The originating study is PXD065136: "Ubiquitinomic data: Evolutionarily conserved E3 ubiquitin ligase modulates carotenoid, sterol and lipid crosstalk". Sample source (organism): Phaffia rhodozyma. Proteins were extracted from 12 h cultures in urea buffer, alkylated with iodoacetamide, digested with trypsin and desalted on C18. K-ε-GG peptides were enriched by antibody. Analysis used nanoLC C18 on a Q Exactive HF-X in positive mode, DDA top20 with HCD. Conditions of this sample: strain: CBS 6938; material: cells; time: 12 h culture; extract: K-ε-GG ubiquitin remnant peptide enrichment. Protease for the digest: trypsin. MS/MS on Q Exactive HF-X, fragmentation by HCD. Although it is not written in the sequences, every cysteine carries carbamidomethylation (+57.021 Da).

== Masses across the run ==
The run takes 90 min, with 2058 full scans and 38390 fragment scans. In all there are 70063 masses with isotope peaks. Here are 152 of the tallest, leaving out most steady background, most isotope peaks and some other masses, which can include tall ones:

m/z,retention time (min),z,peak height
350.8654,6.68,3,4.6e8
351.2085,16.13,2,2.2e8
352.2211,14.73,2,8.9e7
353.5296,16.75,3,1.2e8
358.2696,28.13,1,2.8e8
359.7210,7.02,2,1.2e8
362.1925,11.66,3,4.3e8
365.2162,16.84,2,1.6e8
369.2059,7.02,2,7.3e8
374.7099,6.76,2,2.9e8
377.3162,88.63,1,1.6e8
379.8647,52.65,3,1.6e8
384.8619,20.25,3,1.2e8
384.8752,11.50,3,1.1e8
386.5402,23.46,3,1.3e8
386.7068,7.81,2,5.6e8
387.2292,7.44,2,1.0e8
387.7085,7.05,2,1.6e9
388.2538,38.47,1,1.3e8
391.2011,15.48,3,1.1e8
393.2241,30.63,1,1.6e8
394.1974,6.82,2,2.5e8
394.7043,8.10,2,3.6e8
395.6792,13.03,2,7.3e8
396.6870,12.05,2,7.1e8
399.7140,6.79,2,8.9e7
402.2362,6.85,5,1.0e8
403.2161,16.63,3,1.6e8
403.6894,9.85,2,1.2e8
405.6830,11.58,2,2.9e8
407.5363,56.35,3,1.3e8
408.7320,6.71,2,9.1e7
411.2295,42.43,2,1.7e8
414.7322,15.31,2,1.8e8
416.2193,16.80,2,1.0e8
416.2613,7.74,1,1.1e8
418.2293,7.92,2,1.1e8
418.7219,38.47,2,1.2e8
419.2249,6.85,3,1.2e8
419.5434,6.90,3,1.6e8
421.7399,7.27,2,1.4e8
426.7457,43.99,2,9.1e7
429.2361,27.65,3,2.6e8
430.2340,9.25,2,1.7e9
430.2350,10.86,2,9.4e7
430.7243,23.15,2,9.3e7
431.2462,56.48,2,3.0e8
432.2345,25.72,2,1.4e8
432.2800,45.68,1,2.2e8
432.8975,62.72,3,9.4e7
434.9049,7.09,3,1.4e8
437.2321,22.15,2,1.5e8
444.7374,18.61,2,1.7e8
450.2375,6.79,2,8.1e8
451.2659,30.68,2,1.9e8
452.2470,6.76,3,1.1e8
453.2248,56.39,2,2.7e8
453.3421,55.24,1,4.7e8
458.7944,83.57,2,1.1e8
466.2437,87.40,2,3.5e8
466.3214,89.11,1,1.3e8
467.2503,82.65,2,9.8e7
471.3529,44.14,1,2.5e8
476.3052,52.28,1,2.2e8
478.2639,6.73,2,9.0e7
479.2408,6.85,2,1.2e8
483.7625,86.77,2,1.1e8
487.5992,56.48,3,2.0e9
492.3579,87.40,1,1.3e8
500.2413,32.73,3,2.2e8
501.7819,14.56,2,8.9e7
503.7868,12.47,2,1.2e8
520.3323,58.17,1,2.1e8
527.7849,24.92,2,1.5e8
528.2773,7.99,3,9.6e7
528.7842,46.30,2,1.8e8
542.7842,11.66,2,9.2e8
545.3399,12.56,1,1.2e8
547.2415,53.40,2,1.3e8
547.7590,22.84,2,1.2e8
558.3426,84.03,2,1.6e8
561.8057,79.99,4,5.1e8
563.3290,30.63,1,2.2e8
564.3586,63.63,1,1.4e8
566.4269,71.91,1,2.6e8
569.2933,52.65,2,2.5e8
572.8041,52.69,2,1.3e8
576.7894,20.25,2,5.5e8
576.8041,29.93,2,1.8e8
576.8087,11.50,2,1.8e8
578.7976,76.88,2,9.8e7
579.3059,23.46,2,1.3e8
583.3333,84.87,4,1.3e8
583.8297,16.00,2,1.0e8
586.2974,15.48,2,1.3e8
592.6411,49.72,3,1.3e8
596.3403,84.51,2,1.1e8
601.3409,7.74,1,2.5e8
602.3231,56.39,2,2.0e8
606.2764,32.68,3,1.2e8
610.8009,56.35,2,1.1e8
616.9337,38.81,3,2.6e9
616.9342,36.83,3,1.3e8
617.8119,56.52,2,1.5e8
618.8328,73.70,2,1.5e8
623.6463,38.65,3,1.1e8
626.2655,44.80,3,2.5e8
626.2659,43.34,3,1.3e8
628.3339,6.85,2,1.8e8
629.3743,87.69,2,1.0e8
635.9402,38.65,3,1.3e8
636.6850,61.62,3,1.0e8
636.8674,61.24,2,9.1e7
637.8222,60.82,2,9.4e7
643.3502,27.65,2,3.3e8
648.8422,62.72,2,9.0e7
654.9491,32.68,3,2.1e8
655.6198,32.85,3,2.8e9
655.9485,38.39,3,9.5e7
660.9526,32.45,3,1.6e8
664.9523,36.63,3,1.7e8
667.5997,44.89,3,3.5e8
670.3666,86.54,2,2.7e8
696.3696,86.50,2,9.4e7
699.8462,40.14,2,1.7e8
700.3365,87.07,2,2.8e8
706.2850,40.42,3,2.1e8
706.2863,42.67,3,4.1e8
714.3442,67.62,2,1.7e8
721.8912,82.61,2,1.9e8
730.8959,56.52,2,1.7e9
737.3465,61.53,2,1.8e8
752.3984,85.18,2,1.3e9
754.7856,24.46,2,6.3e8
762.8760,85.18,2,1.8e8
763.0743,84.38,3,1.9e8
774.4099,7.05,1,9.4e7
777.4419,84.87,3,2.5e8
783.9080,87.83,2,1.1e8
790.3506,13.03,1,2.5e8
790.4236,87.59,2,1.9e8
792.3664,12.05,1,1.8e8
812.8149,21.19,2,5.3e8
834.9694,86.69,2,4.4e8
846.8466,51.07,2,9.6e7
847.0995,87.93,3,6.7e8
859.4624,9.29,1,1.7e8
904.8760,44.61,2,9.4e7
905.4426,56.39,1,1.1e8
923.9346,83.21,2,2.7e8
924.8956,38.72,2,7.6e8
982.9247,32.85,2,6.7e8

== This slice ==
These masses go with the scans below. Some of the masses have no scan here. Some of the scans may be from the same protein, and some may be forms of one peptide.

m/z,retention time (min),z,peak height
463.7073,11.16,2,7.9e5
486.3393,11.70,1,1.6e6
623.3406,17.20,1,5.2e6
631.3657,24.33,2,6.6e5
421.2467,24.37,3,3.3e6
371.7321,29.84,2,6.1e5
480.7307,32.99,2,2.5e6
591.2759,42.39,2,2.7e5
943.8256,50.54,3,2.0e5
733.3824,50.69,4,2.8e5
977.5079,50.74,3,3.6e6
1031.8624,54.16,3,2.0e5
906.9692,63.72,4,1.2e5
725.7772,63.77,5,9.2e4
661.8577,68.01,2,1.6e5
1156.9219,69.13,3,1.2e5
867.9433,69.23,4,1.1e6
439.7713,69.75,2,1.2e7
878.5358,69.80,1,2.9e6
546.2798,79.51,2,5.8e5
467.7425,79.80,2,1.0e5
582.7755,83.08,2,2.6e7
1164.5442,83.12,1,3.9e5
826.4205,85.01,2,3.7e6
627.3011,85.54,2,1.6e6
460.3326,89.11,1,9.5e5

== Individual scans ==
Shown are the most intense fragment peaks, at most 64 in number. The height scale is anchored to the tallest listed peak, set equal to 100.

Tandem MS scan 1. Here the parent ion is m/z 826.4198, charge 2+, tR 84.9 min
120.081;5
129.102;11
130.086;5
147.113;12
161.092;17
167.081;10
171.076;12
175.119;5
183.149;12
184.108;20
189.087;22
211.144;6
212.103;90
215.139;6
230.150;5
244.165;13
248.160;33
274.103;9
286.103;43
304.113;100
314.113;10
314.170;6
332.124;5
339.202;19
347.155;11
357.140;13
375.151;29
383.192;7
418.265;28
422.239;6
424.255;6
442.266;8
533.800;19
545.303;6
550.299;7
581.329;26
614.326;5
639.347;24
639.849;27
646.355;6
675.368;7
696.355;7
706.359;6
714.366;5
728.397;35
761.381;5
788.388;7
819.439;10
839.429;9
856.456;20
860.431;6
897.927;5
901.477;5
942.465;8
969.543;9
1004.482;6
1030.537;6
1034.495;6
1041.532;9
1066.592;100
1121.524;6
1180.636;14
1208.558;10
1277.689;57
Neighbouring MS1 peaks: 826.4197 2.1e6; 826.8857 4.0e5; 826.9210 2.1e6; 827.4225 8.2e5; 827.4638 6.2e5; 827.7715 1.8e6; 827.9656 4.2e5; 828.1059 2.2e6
Peak labels: y1 147.113; y2 248.160; y4 418.265; y5 581.329; y6 728.397; y7 856.456; y8 969.543; y9 1066.592; y9^2 533.800; y10 1180.636; y11 1277.689; y11^2 639.347; b2 189.087; b3 304.113; b4 375.151; y1-H2O 129.102; y1-NH3 130.086; y2-H2O 230.150; y7-NH3 839.429; b2-H2O 171.076; b3-H2O 286.103; b4-H2O 357.140; a2 161.092; a4 347.155; internal-PL-CO 183.149; internal-PN-CO 184.108; internal-PL 211.144; internal-PN 212.103; internal-IT 215.139; internal-SDA 274.103; internal-PLQ 339.202; internal-PNPL 422.239; internal-PNPLQ 550.299; internal-PLQFYG 706.359; immonium F 120.081; y11^2+i 639.849
Ranking:
#1 TSDAPNPLQFYGITK (prob. 99%)
From: C-3 sterol dehydrogenase/3-beta-hydroxysteroid dehydrogenase and related dehydrogenases (A0A0F7SQ32, Phaffia rhodozyma)

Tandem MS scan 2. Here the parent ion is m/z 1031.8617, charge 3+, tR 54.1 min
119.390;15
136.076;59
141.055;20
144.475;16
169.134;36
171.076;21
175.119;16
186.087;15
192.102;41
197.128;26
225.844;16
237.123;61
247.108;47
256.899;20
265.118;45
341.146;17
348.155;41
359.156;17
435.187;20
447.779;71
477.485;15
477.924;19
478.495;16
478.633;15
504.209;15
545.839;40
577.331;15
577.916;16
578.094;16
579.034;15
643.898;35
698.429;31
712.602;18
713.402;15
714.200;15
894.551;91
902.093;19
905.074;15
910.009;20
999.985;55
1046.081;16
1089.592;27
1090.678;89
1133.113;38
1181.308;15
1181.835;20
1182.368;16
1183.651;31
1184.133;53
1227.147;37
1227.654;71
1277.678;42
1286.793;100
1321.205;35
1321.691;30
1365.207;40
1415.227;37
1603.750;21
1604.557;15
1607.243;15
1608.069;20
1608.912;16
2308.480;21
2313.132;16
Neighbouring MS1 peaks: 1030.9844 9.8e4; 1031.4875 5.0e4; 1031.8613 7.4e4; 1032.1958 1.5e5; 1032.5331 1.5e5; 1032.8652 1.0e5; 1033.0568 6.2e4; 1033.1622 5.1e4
Peak labels: y6 698.429; y8 894.551; y8^2 447.779; y10 1090.678; y10^2 545.839; y12 1286.793; y12^2 643.898; y21^2 1046.081; y22^2 1089.592; y23^2 1133.113; y25^2 1227.147; y26^2 1277.678; y27^2 1321.205; y29^2 1415.227; b2 265.118; b2-H2O 247.108; b3-H2O 348.155; b4-H2O 435.187; a2 237.123; internal-PV-CO 169.134; internal-GQ 186.087; internal-PV 197.128; immonium Y 136.076; y25^2+i 1227.654
Ranking:
#1 YTTSSTSTSSSSVSSGQTAPVPVPVAQRPVK (prob. 90%)
From: ornithine carbamoyltransferase (A0A0F7SHH6, Phaffia rhodozyma)

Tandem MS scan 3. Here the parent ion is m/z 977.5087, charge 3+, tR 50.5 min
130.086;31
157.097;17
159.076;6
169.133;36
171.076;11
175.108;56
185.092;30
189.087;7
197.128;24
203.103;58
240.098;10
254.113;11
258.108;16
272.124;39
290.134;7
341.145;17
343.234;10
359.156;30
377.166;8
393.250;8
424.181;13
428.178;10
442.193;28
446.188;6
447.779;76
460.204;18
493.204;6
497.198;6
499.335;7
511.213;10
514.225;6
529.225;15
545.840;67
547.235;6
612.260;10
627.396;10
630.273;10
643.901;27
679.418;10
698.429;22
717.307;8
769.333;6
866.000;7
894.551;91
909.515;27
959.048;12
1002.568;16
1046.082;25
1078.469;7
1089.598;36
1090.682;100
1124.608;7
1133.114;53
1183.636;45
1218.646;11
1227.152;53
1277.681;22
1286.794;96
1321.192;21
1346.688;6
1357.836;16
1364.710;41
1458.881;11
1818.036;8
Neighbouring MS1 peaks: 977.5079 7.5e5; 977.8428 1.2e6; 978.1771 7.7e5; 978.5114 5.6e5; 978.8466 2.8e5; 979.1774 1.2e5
Compared with scan 2, the neutral mass is about 163.06 Da lighter. The peaks in common include that scan's y12, y12^2, y21^2, y22^2, y23^2, y25^2, y26^2 and y27^2.
Peak labels: y3 343.234; y4 499.335; y5 627.396; y6 698.429; y8 894.551; y8^2 447.779; y10 1090.682; y10^2 545.840; y12 1286.794; y12^2 643.901; y13 1357.836; y13^2 679.418; y14 1458.881; y17^2 866.000; y18 1818.036; y18^2 909.515; y19^2 959.048; y20^2 1002.568; y21^2 1046.082; y22^2 1089.598; y23^2 1133.114; y24^2 1183.636; y25^2 1227.152; y26^2 1277.681; y27^2 1321.192; y28^2 1364.710; b2 203.103; b3 290.134; b4 377.166; y1-NH3 130.086; y23-NH3^2 1124.608; y25-NH3^2 1218.646; b2-H2O 185.092; b3-H2O 272.124; b4-H2O 359.156; b5-H2O 460.204; b6-H2O 547.235; a2 175.108; internal-PV-CO 169.133; internal-TS-H2O 171.076; internal-TS 189.087; internal-PV 197.128; internal-PVPV 393.250
Ranking:
#1 TTSSTSTSSSSVSSGQTAPVPVPVAQRPVK (prob. 99%)
From: ornithine carbamoyltransferase (A0A0F7SHH6, Phaffia rhodozyma)

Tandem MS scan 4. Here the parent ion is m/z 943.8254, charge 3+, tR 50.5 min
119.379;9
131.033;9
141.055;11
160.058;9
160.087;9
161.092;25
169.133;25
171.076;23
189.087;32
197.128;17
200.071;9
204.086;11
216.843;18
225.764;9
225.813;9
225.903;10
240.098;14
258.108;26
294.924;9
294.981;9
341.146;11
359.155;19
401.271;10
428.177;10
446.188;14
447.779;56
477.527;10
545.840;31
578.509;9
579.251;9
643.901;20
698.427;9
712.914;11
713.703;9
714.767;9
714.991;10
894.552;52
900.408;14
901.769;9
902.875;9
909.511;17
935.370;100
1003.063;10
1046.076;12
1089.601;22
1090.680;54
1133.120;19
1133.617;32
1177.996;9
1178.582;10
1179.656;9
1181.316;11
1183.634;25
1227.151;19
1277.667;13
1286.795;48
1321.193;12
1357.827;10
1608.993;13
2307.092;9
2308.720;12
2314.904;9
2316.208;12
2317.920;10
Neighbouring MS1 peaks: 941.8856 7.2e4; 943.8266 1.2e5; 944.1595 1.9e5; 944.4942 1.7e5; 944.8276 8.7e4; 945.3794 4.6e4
Relative to scan 3, this peptide measures about 101.05 Da lighter. The peaks in common include scan 3's y18^2, y21^2, y22^2, y23^2, y24^2, y25^2, y26^2 and y27^2. Shifted by that mass: that scan's b3 to 189.087 (b2 here).
Peak labels: y6 698.427; y8 894.552; y8^2 447.779; y10 1090.680; y10^2 545.840; y12 1286.795; y12^2 643.901; y13 1357.827; y18^2 909.511; y21^2 1046.076; y22^2 1089.601; y23^2 1133.120; y24^2 1183.634; y25^2 1227.151; y26^2 1277.667; y27^2 1321.193; b2 189.087; b2-H2O 171.076; b3-H2O 258.108; b4-H2O 359.155; b5-H2O 446.188; a2 161.092; internal-PV-CO 169.133; internal-PV 197.128; y23^2+i 1133.617
Ranking:
#1 TSSTSTSSSSVSSGQTAPVPVPVAQRPVK (prob. 90%)
From: ornithine carbamoyltransferase (A0A0F7SHH6, Phaffia rhodozyma)

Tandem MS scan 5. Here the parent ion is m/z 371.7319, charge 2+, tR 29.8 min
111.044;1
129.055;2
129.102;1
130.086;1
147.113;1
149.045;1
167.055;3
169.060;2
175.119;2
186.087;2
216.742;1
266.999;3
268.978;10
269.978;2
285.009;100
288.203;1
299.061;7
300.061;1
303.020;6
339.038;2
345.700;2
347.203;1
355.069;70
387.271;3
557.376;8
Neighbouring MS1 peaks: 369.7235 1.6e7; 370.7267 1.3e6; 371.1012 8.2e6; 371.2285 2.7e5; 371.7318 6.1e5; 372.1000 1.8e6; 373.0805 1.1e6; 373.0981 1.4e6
Peak labels: y1 175.119; y2 288.203; y3 387.271; y5 557.376; b2 186.087; b2-NH3 169.060
Ranking:
#1 GQGIVLR (prob. 65%)
#2 QGLGLVR (prob. 25%)
From: C-3 sterol dehydrogenase/3-beta-hydroxysteroid dehydrogenase and related dehydrogenases (A0A0F7SQ32, Phaffia rhodozyma), if the peptide is right

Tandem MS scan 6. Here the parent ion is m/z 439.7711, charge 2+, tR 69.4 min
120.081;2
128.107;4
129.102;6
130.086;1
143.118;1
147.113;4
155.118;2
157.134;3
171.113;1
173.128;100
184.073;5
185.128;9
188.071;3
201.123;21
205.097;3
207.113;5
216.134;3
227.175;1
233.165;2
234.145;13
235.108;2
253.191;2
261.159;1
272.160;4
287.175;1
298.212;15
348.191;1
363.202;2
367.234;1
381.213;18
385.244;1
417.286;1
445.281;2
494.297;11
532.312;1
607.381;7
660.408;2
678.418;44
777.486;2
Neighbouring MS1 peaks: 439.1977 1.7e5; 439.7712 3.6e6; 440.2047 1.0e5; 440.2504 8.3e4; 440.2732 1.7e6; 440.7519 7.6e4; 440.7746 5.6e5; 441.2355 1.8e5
Peak labels: y1 147.113; y2 234.145; y3 381.213; y4 494.297; y5 607.381; y6 678.418; y7 777.486; b2 201.123; b3 272.160; b4 385.244; y1-H2O 129.102; y1-NH3 130.086; y2-H2O 216.134; y3-H2O 363.202; y6-H2O 660.408; b4-H2O 367.234; a2 173.128; internal-VA-CO 143.118; internal-AL-CO 157.134; internal-VA 171.113; internal-AL 185.128; internal-FS-CO 207.113; internal-LL 227.175; internal-LF-CO 233.165; internal-FS 235.108; internal-LF 261.159; internal-ALL 298.212; internal-LFS 348.191; internal-ALLF 445.281; immonium F 120.081
Ranking:
#1 TVALLFSK (prob. 99%)
From: ornithine carbamoyltransferase (A0A0F7SHH6, Phaffia rhodozyma)

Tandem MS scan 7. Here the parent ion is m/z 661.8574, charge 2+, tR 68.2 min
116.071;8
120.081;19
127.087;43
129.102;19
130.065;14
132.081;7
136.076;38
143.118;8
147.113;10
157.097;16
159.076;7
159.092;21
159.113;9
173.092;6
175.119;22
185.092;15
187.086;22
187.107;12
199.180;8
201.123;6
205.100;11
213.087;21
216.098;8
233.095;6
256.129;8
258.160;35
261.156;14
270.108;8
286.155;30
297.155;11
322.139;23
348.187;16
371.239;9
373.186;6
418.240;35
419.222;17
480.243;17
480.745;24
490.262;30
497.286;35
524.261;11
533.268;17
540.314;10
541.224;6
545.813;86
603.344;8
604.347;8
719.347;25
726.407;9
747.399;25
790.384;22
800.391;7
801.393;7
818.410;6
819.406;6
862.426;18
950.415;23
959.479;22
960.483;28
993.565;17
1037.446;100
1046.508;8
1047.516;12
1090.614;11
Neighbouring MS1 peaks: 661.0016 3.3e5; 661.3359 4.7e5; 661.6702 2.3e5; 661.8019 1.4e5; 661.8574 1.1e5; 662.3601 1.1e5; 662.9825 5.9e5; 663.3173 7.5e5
Peak labels: y1 175.119; y6 726.407; y9 993.565; y9^2 497.286; y10 1090.614; y10^2 545.813; b2 233.095; a2 205.100
Ranking:
#1 TMPPAVMHALVR (prob. 90%)
From: Box C/D snoRNA protein 1 (A0A0F7SJ44, Phaffia rhodozyma)
Likely co-fragmented peptide: VWSCAWDGSVR (2+), giving b2 286.155; b3 373.186; y4 418.240; y5 533.268; y6 719.347; y7 790.384; y8 950.415; y9 1037.446

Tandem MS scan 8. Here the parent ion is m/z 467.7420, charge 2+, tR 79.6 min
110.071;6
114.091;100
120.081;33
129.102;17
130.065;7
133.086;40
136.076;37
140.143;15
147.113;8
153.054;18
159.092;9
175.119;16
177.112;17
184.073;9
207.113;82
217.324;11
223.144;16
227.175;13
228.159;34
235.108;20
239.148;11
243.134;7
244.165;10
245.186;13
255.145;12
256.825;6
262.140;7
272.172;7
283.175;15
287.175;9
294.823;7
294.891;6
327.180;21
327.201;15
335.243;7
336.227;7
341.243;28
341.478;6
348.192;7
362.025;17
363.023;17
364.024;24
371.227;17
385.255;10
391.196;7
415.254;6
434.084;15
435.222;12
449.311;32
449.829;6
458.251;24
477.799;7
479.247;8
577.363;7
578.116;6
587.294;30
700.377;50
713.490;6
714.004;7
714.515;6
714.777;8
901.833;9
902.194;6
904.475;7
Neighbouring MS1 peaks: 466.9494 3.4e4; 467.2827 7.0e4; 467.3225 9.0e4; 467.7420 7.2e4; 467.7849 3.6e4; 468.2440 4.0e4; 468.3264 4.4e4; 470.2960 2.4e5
Peak labels: y1 175.119; y2 272.172; y3 458.251; y4 587.294; y5 700.377; b2 235.108; b3 348.192; y2-NH3 255.145; a2 207.113; immonium F 120.081; immonium W 159.092
Ranking:
#1 SFIEWPR (prob. 99%)
From: Box C/D snoRNA protein 1 (A0A0F7SJ44, Phaffia rhodozyma)

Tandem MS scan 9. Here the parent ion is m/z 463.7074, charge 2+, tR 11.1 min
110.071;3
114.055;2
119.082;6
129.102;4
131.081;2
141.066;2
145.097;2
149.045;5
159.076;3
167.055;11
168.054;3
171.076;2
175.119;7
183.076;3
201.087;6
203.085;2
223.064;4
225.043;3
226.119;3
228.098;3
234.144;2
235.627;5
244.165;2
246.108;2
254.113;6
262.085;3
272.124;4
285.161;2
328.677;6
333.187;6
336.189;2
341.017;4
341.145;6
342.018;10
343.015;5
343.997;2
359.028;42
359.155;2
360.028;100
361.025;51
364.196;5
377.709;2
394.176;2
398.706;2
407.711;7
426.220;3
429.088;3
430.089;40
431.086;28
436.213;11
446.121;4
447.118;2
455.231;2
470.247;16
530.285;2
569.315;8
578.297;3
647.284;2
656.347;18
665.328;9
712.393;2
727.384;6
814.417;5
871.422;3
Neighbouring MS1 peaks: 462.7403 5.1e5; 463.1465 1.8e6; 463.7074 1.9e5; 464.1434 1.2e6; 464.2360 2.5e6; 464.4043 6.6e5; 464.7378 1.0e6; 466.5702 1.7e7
Peak labels: y2 234.144; y3 394.176; y5 578.297; y6 665.328; b2 262.085; y1-H2O 129.102
Ranking:
#1 TCSLACSK (prob. 90%)
From: Box C/D snoRNA protein 1 (A0A0F7SJ44, Phaffia rhodozyma)

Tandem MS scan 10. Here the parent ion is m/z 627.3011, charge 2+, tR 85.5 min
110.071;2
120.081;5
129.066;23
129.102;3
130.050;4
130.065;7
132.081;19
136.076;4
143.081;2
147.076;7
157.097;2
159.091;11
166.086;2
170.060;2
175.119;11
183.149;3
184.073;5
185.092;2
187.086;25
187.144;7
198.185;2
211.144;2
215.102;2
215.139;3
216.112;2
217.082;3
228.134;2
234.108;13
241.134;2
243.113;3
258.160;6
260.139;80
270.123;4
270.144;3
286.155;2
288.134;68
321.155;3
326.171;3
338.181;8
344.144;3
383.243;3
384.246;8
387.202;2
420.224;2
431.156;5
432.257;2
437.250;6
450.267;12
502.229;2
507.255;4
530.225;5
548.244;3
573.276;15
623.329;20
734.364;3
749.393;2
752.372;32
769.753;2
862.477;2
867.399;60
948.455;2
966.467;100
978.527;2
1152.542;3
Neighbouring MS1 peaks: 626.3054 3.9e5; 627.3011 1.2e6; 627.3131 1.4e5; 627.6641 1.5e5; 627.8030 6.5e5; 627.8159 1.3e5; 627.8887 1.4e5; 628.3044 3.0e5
Peak labels: y1 175.119; y2 338.181; y3 437.250; y4 623.329; y5 752.372; y6 867.399; y7 966.467; y8 1152.542; b2 288.134; b3 387.202; b4 502.229; y2-NH3 321.155; y3-NH3 420.224; y5-H2O 734.364; y7-H2O 948.455; b2-H2O 270.123; a2 260.139; internal-VD 215.102; internal-WV-CO 258.160; internal-WV 286.155; internal-VDE 344.144; internal-DEW 431.156; internal-WVDE 530.225; immonium Y 136.076; immonium W 159.091
Ranking:
#1 TWVDEWVYR (prob. 99%)
From: Reductases with broad range of substrate specificities (A0A0F7SLP9, Phaffia rhodozyma)

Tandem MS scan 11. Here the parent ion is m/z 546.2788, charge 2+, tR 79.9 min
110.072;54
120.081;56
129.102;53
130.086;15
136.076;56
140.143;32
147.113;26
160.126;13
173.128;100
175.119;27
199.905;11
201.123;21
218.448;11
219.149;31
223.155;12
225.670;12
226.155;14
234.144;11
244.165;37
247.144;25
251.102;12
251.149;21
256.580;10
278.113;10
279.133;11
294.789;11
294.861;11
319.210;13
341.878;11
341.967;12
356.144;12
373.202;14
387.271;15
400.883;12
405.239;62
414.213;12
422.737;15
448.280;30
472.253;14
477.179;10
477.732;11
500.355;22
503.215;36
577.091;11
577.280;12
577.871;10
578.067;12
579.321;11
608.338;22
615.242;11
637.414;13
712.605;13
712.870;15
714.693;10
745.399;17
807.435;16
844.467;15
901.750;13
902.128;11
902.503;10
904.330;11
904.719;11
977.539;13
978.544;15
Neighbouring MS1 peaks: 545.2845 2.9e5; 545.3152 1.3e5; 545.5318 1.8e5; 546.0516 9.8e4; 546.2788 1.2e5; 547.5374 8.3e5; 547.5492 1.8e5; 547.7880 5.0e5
Peak labels: nothing assigned
Ranking: unknown

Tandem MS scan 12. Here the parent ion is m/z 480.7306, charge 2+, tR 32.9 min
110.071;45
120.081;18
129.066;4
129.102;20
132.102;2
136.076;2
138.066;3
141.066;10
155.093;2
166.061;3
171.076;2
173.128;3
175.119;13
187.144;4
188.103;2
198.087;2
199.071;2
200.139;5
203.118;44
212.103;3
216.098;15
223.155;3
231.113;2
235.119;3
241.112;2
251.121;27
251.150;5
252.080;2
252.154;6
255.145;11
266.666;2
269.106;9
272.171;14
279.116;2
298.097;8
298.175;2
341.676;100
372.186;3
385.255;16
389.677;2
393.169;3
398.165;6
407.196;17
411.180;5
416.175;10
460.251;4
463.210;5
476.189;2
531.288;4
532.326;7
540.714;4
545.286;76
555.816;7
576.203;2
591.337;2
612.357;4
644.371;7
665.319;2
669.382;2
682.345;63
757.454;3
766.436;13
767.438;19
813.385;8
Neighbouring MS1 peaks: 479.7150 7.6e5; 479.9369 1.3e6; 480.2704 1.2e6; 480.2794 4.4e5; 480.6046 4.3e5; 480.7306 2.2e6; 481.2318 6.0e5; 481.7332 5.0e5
Peak labels: y1 175.119; y2 272.171; y3 385.255; y4 545.286; y5 682.345; y5^2 341.676; y6 813.385; y6^2 407.196; b2 279.116; b3 416.175; b4 576.203; y2-NH3 255.145; y5-NH3 665.319; b3-H2O 398.165; a2 251.121; internal-MH-CO 241.112; internal-MH 269.106; internal-HC 298.097; internal-HCL 411.180; immonium H 110.071; immonium F 120.081
Ranking:
#1 FMHCLPR (prob. 99%)
From: ornithine carbamoyltransferase (A0A0F7SHH6, Phaffia rhodozyma)

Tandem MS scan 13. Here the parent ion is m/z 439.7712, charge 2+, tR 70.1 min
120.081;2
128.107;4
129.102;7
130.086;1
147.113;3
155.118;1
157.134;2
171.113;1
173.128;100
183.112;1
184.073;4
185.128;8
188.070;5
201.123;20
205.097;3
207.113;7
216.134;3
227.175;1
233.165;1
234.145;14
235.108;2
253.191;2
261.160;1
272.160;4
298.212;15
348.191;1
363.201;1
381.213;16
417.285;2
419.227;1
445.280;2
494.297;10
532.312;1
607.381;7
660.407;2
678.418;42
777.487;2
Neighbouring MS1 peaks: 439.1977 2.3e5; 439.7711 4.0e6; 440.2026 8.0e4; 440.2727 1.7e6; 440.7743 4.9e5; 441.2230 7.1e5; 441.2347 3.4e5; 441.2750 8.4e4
Same precursor as scan 6. Recurring here: that scan's b3, y1, y2, y3, y4, y5, y6 and y7.
Peak labels: y1 147.113; y2 234.145; y3 381.213; y4 494.297; y5 607.381; y6 678.418; y7 777.487; b2 201.123; b3 272.160; y1-H2O 129.102; y1-NH3 130.086; y2-H2O 216.134; y3-H2O 363.201; y6-H2O 660.407; b2-H2O 183.112; a2 173.128; internal-AL-CO 157.134; internal-VA 171.113; internal-AL 185.128; internal-FS-CO 207.113; internal-LL 227.175; internal-LF-CO 233.165; internal-FS 235.108; internal-LF 261.160; internal-ALL 298.212; internal-LFS 348.191; internal-ALLF 445.280; immonium F 120.081
Ranking:
#1 TVALLFSK (prob. 99%)
From: ornithine carbamoyltransferase (A0A0F7SHH6, Phaffia rhodozyma)

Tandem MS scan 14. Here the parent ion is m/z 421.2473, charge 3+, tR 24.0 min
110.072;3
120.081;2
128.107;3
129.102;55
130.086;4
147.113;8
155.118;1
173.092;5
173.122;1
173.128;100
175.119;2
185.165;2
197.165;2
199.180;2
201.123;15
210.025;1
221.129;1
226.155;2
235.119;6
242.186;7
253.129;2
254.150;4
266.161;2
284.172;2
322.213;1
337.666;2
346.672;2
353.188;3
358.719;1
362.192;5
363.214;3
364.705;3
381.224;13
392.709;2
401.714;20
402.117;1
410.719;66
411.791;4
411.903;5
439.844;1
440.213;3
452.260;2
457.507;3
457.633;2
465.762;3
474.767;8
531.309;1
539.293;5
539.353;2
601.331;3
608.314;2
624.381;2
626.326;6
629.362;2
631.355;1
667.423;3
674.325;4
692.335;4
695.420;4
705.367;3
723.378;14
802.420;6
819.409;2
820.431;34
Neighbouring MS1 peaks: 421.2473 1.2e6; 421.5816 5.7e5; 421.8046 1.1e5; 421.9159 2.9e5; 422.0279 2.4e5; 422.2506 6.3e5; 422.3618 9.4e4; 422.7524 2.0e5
Peak labels: y1 147.113; y2 284.172; y3 381.224; y4 452.260; y5 539.293; y6 626.326; y7 723.378; y7^2 362.192; y8 820.431; y8^2 410.719; y9^2 474.767; y10^2 531.309; b2 201.123; b5 539.353; y1-H2O 129.102; y1-NH3 130.086; y2-H2O 266.161; y3-H2O 363.214; y6-H2O 608.314; y7-H2O 705.367; y7-H2O^2 353.188; y8-H2O 802.420; y8-H2O^2 401.714; y9-H2O^2 465.762; a2 173.128; internal-KP 226.155; internal-PH 235.119; internal-IK 242.186; internal-PPSSA 440.213; immonium H 110.072
Ranking:
#1 SLIKPPSSAPHK (prob. 99%)
From: ornithine carbamoyltransferase (A0A0F7SHH6, Phaffia rhodozyma)

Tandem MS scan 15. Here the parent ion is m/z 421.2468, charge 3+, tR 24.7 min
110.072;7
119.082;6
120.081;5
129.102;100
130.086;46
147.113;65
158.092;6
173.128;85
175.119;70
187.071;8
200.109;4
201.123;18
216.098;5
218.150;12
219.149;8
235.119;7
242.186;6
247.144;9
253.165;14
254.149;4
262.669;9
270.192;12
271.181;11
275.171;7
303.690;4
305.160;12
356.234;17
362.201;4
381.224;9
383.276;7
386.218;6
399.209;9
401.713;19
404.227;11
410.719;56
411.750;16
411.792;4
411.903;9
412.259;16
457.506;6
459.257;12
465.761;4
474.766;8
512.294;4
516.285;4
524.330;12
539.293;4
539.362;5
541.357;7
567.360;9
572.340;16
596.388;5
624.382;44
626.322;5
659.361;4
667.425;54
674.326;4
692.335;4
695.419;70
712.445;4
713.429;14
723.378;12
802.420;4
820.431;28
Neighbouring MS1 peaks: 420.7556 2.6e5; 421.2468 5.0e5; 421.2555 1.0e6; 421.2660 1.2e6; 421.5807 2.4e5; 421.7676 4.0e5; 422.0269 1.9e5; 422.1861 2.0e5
Same precursor as scan 14. Recurring here: scan 14's y1, y3, y5, y6, y7, y8, y8^2 and y9^2.
Peak labels: y1 147.113; y3 381.224; y5 539.293; y6 626.322; y7 723.378; y8 820.431; y8^2 410.719; y9^2 474.766; b2 201.123; y1-H2O 129.102; y1-NH3 130.086; y8-H2O 802.420; y8-H2O^2 401.713; y9-H2O^2 465.761; a2 173.128; immonium H 110.072
Ranking:
#1 SLIKPPSSAPHK (prob. 99%)
From: ornithine carbamoyltransferase (A0A0F7SHH6, Phaffia rhodozyma)
Likely co-fragmented peptide: LRLPSGAK (2+), giving y2 218.150; b2 270.192; y3 275.171; y4 362.201; b3 383.276; y5 459.257; b5 567.360; y6 572.340; b6 624.382; b7 695.419

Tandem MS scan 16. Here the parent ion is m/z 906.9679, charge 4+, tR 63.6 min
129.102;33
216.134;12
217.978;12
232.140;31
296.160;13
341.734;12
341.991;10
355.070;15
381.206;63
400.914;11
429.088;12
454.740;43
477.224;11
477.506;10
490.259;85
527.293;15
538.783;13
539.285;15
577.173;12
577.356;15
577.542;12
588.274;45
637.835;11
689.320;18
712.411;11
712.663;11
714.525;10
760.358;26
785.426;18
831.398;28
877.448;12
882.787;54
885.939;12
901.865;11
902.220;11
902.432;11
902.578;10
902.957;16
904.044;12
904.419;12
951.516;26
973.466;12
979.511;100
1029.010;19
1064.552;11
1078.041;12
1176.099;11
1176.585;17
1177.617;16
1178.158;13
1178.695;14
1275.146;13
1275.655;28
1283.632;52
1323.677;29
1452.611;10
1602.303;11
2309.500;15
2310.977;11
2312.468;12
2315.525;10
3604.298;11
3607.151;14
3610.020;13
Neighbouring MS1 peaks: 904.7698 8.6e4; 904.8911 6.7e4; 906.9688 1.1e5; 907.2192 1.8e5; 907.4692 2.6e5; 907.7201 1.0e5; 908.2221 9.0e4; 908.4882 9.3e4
Peak labels: y2 232.140; y6 588.274; y7 689.320; y8 760.358; y9 831.398; y10 902.432; y11 973.466; y15 1283.632; y24^2 1078.041; y26^2 1176.099; y28^2 1275.146; y29^2 1323.677; y29^3 882.787; b5 527.293; b7^2 381.206; b8^2 454.740; b9 979.511; b9^2 490.259; b10^2 538.783; b12^2 637.835; b15^2 785.426; a9 951.516; internal-SK 216.134; internal-PPT 296.160; b10^2+i 539.285; y28^2+i 1275.655
Ranking:
#1 RTPTAPHFAPPTPVVASQAEASKPAAAAAAATPSGDGR (prob. 90%)
From: ornithine carbamoyltransferase (A0A0F7SHH6, Phaffia rhodozyma)

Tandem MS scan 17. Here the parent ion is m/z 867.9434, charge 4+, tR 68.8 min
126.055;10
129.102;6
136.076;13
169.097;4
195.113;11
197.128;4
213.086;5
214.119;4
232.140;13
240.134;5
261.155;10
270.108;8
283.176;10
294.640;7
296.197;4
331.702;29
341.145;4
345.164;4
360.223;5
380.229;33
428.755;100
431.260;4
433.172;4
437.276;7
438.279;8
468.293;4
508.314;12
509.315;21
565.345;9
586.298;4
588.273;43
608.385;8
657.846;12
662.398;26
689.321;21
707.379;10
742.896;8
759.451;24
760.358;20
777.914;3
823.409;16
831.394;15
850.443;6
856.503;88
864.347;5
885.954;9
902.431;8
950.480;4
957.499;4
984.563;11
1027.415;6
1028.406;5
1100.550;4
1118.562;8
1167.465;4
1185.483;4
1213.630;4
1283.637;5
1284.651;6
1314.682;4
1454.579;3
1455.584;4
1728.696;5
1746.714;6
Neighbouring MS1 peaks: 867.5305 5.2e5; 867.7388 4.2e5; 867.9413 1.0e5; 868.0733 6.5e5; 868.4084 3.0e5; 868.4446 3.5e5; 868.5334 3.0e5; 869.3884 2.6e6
Against scan 16, the neutral mass is about 156.10 Da lighter. Recurring here: that scan's y2, y6, y7, y8, y9, y10 and y15. Shifted by that mass, divided by the ion's charge: scan 16's b9 to 823.409 (b8 here), b15^2 to 707.379 (b14^2 here).
Peak labels: y2 232.140; y6 588.273; y6^2 294.640; y7 689.321; y7^2 345.164; y8 760.358; y9 831.394; y10 902.431; y15 1283.637; b8 823.409; b11 1118.562; b13 1314.682; b13^2 657.846; b14^2 707.379; b15^2 742.896; b17^2 850.443; b18^2 885.954; b19^2 950.480; b11-H2O 1100.550; internal-AAA 214.119; internal-PAA 240.134; internal-PVV 296.197; y15+i 1284.651
Ranking:
#1 TPTAPHFAPPTPVVASQAEASKPAAAAAAATPSGDGR (prob. 90%)
From: ornithine carbamoyltransferase (A0A0F7SHH6, Phaffia rhodozyma)

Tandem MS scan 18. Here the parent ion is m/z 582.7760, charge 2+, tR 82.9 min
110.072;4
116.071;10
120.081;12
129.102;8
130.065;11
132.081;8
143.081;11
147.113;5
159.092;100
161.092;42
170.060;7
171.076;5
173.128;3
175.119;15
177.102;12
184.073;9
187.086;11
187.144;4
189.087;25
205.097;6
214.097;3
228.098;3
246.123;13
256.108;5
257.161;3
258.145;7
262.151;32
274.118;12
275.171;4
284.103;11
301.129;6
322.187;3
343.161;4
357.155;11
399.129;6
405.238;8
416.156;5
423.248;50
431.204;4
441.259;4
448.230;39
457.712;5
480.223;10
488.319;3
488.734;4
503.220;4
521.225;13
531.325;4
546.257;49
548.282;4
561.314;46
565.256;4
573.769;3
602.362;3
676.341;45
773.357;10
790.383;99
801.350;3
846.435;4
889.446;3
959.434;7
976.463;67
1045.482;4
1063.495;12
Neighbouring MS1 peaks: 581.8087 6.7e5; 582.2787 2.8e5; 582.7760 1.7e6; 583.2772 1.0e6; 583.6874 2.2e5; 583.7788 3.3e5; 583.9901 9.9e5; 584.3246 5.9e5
Peak labels: y1 175.119; y2 262.151; y3 448.230; y4 561.314; y5 676.341; y6 790.383; y7 976.463; y7^2 488.734; y8 1063.495; b2 189.087; y3-NH3 431.204; y6-NH3 773.357; y7-NH3 959.434; y7-NH3^2 480.223; y8-H2O 1045.482; b2-H2O 171.076; b3-H2O 357.155; a2 161.092; parent-H2O^2 573.769; internal-SW-CO 246.123; internal-SW-H2O 256.108; internal-SW 274.118; internal-WN 301.129; internal-NDL 343.161; internal-WND 416.156; immonium W 159.092
Ranking:
#1 TSWNDLWSR (prob. 99%)
From: ornithine carbamoyltransferase (A0A0F7SHH6, Phaffia rhodozyma)

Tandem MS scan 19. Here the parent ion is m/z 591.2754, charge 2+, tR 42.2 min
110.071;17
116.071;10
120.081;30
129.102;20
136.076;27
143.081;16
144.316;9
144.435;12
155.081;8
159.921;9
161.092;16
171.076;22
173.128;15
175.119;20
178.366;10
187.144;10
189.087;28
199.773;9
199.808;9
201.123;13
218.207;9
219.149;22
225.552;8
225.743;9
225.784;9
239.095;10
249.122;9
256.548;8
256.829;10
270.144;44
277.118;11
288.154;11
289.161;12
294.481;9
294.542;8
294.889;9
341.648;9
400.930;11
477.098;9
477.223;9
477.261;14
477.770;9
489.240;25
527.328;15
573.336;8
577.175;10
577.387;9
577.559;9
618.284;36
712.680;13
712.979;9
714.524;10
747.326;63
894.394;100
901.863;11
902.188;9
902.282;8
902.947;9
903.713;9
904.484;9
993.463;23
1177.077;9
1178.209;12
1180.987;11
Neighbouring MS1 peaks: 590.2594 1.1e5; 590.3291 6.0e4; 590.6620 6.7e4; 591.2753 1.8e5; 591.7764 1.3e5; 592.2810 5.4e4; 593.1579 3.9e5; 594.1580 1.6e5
Peak labels: y1 175.119; y2 289.161; y4 489.240; y5 618.284; y6 747.326; y7 894.394; y8 993.463; b2 189.087; b3 288.154; b2-H2O 171.076; b3-H2O 270.144; a2 161.092; internal-TV-CO 173.128; internal-TV 201.123; internal-FE-CO 249.122; internal-FE 277.118; immonium F 120.081
Ranking:
#1 STVFEEAENR (prob. 99%)
From: ornithine carbamoyltransferase (A0A0F7SHH6, Phaffia rhodozyma)

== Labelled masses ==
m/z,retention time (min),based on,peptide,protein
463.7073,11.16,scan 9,TCSLACSK,Box C/D snoRNA protein 1 (A0A0F7SJ44)
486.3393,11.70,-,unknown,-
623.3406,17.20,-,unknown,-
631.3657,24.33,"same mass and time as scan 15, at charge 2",SLIKPPSSAPHK,ornithine carbamoyltransferase (A0A0F7SHH6)
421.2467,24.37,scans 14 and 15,SLIKPPSSAPHK,ornithine carbamoyltransferase (A0A0F7SHH6)
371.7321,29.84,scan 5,GQGIVLR (uncertain),"C-3 sterol dehydrogenase/3-beta-hydroxysteroid dehydrogenase and related dehydrogenases (A0A0F7SQ32), if the peptide is right"
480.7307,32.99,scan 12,FMHCLPR,ornithine carbamoyltransferase (A0A0F7SHH6)
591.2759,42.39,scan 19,STVFEEAENR,ornithine carbamoyltransferase (A0A0F7SHH6)
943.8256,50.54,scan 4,TSSTSTSSSSVSSGQTAPVPVPVAQRPVK,ornithine carbamoyltransferase (A0A0F7SHH6)
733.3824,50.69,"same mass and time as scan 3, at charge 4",TTSSTSTSSSSVSSGQTAPVPVPVAQRPVK,ornithine carbamoyltransferase (A0A0F7SHH6)
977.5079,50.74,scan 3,TTSSTSTSSSSVSSGQTAPVPVPVAQRPVK,ornithine carbamoyltransferase (A0A0F7SHH6)
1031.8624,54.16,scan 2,YTTSSTSTSSSSVSSGQTAPVPVPVAQRPVK,ornithine carbamoyltransferase (A0A0F7SHH6)
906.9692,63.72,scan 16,RTPTAPHFAPPTPVVASQAEASKPAAAAAAATPSGDGR,ornithine carbamoyltransferase (A0A0F7SHH6)
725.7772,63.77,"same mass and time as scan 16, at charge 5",RTPTAPHFAPPTPVVASQAEASKPAAAAAAATPSGDGR,ornithine carbamoyltransferase (A0A0F7SHH6)
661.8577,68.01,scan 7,TMPPAVMHALVR,Box C/D snoRNA protein 1 (A0A0F7SJ44)
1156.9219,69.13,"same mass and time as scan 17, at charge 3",TPTAPHFAPPTPVVASQAEASKPAAAAAAATPSGDGR,ornithine carbamoyltransferase (A0A0F7SHH6)
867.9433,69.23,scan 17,TPTAPHFAPPTPVVASQAEASKPAAAAAAATPSGDGR,ornithine carbamoyltransferase (A0A0F7SHH6)
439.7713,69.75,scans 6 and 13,TVALLFSK,ornithine carbamoyltransferase (A0A0F7SHH6)
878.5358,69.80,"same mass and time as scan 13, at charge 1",TVALLFSK,ornithine carbamoyltransferase (A0A0F7SHH6)
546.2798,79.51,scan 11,unknown,-
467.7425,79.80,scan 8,SFIEWPR,Box C/D snoRNA protein 1 (A0A0F7SJ44)
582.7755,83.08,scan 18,TSWNDLWSR,ornithine carbamoyltransferase (A0A0F7SHH6)
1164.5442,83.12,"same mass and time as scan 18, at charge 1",TSWNDLWSR,ornithine carbamoyltransferase (A0A0F7SHH6)
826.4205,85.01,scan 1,TSDAPNPLQFYGITK,C-3 sterol dehydrogenase/3-beta-hydroxysteroid dehydrogenase and related dehydrogenases (A0A0F7SQ32)
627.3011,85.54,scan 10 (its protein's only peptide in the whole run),TWVDEWVYR,Reductases with broad range of substrate specificities (A0A0F7SLP9) (rests on one peptide)
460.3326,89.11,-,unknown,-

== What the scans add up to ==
- Scans 2, 3, 4, 6, 12, 13, 14, 15, 16, 17, 18 and 19: 10 peptides of ornithine carbamoyltransferase (A0A0F7SHH6, Phaffia rhodozyma). These scans cover residues 28-58, 83-94, 103-110, 208-245, 253-261, 392-398 and 413-422 of its 431 residues.
- Scans 7, 8 and 9: 3 peptides of Box C/D snoRNA protein 1 (A0A0F7SJ44, Phaffia rhodozyma). These scans cover residues 45-52, 269-275 and 371-382 of its 404 residues.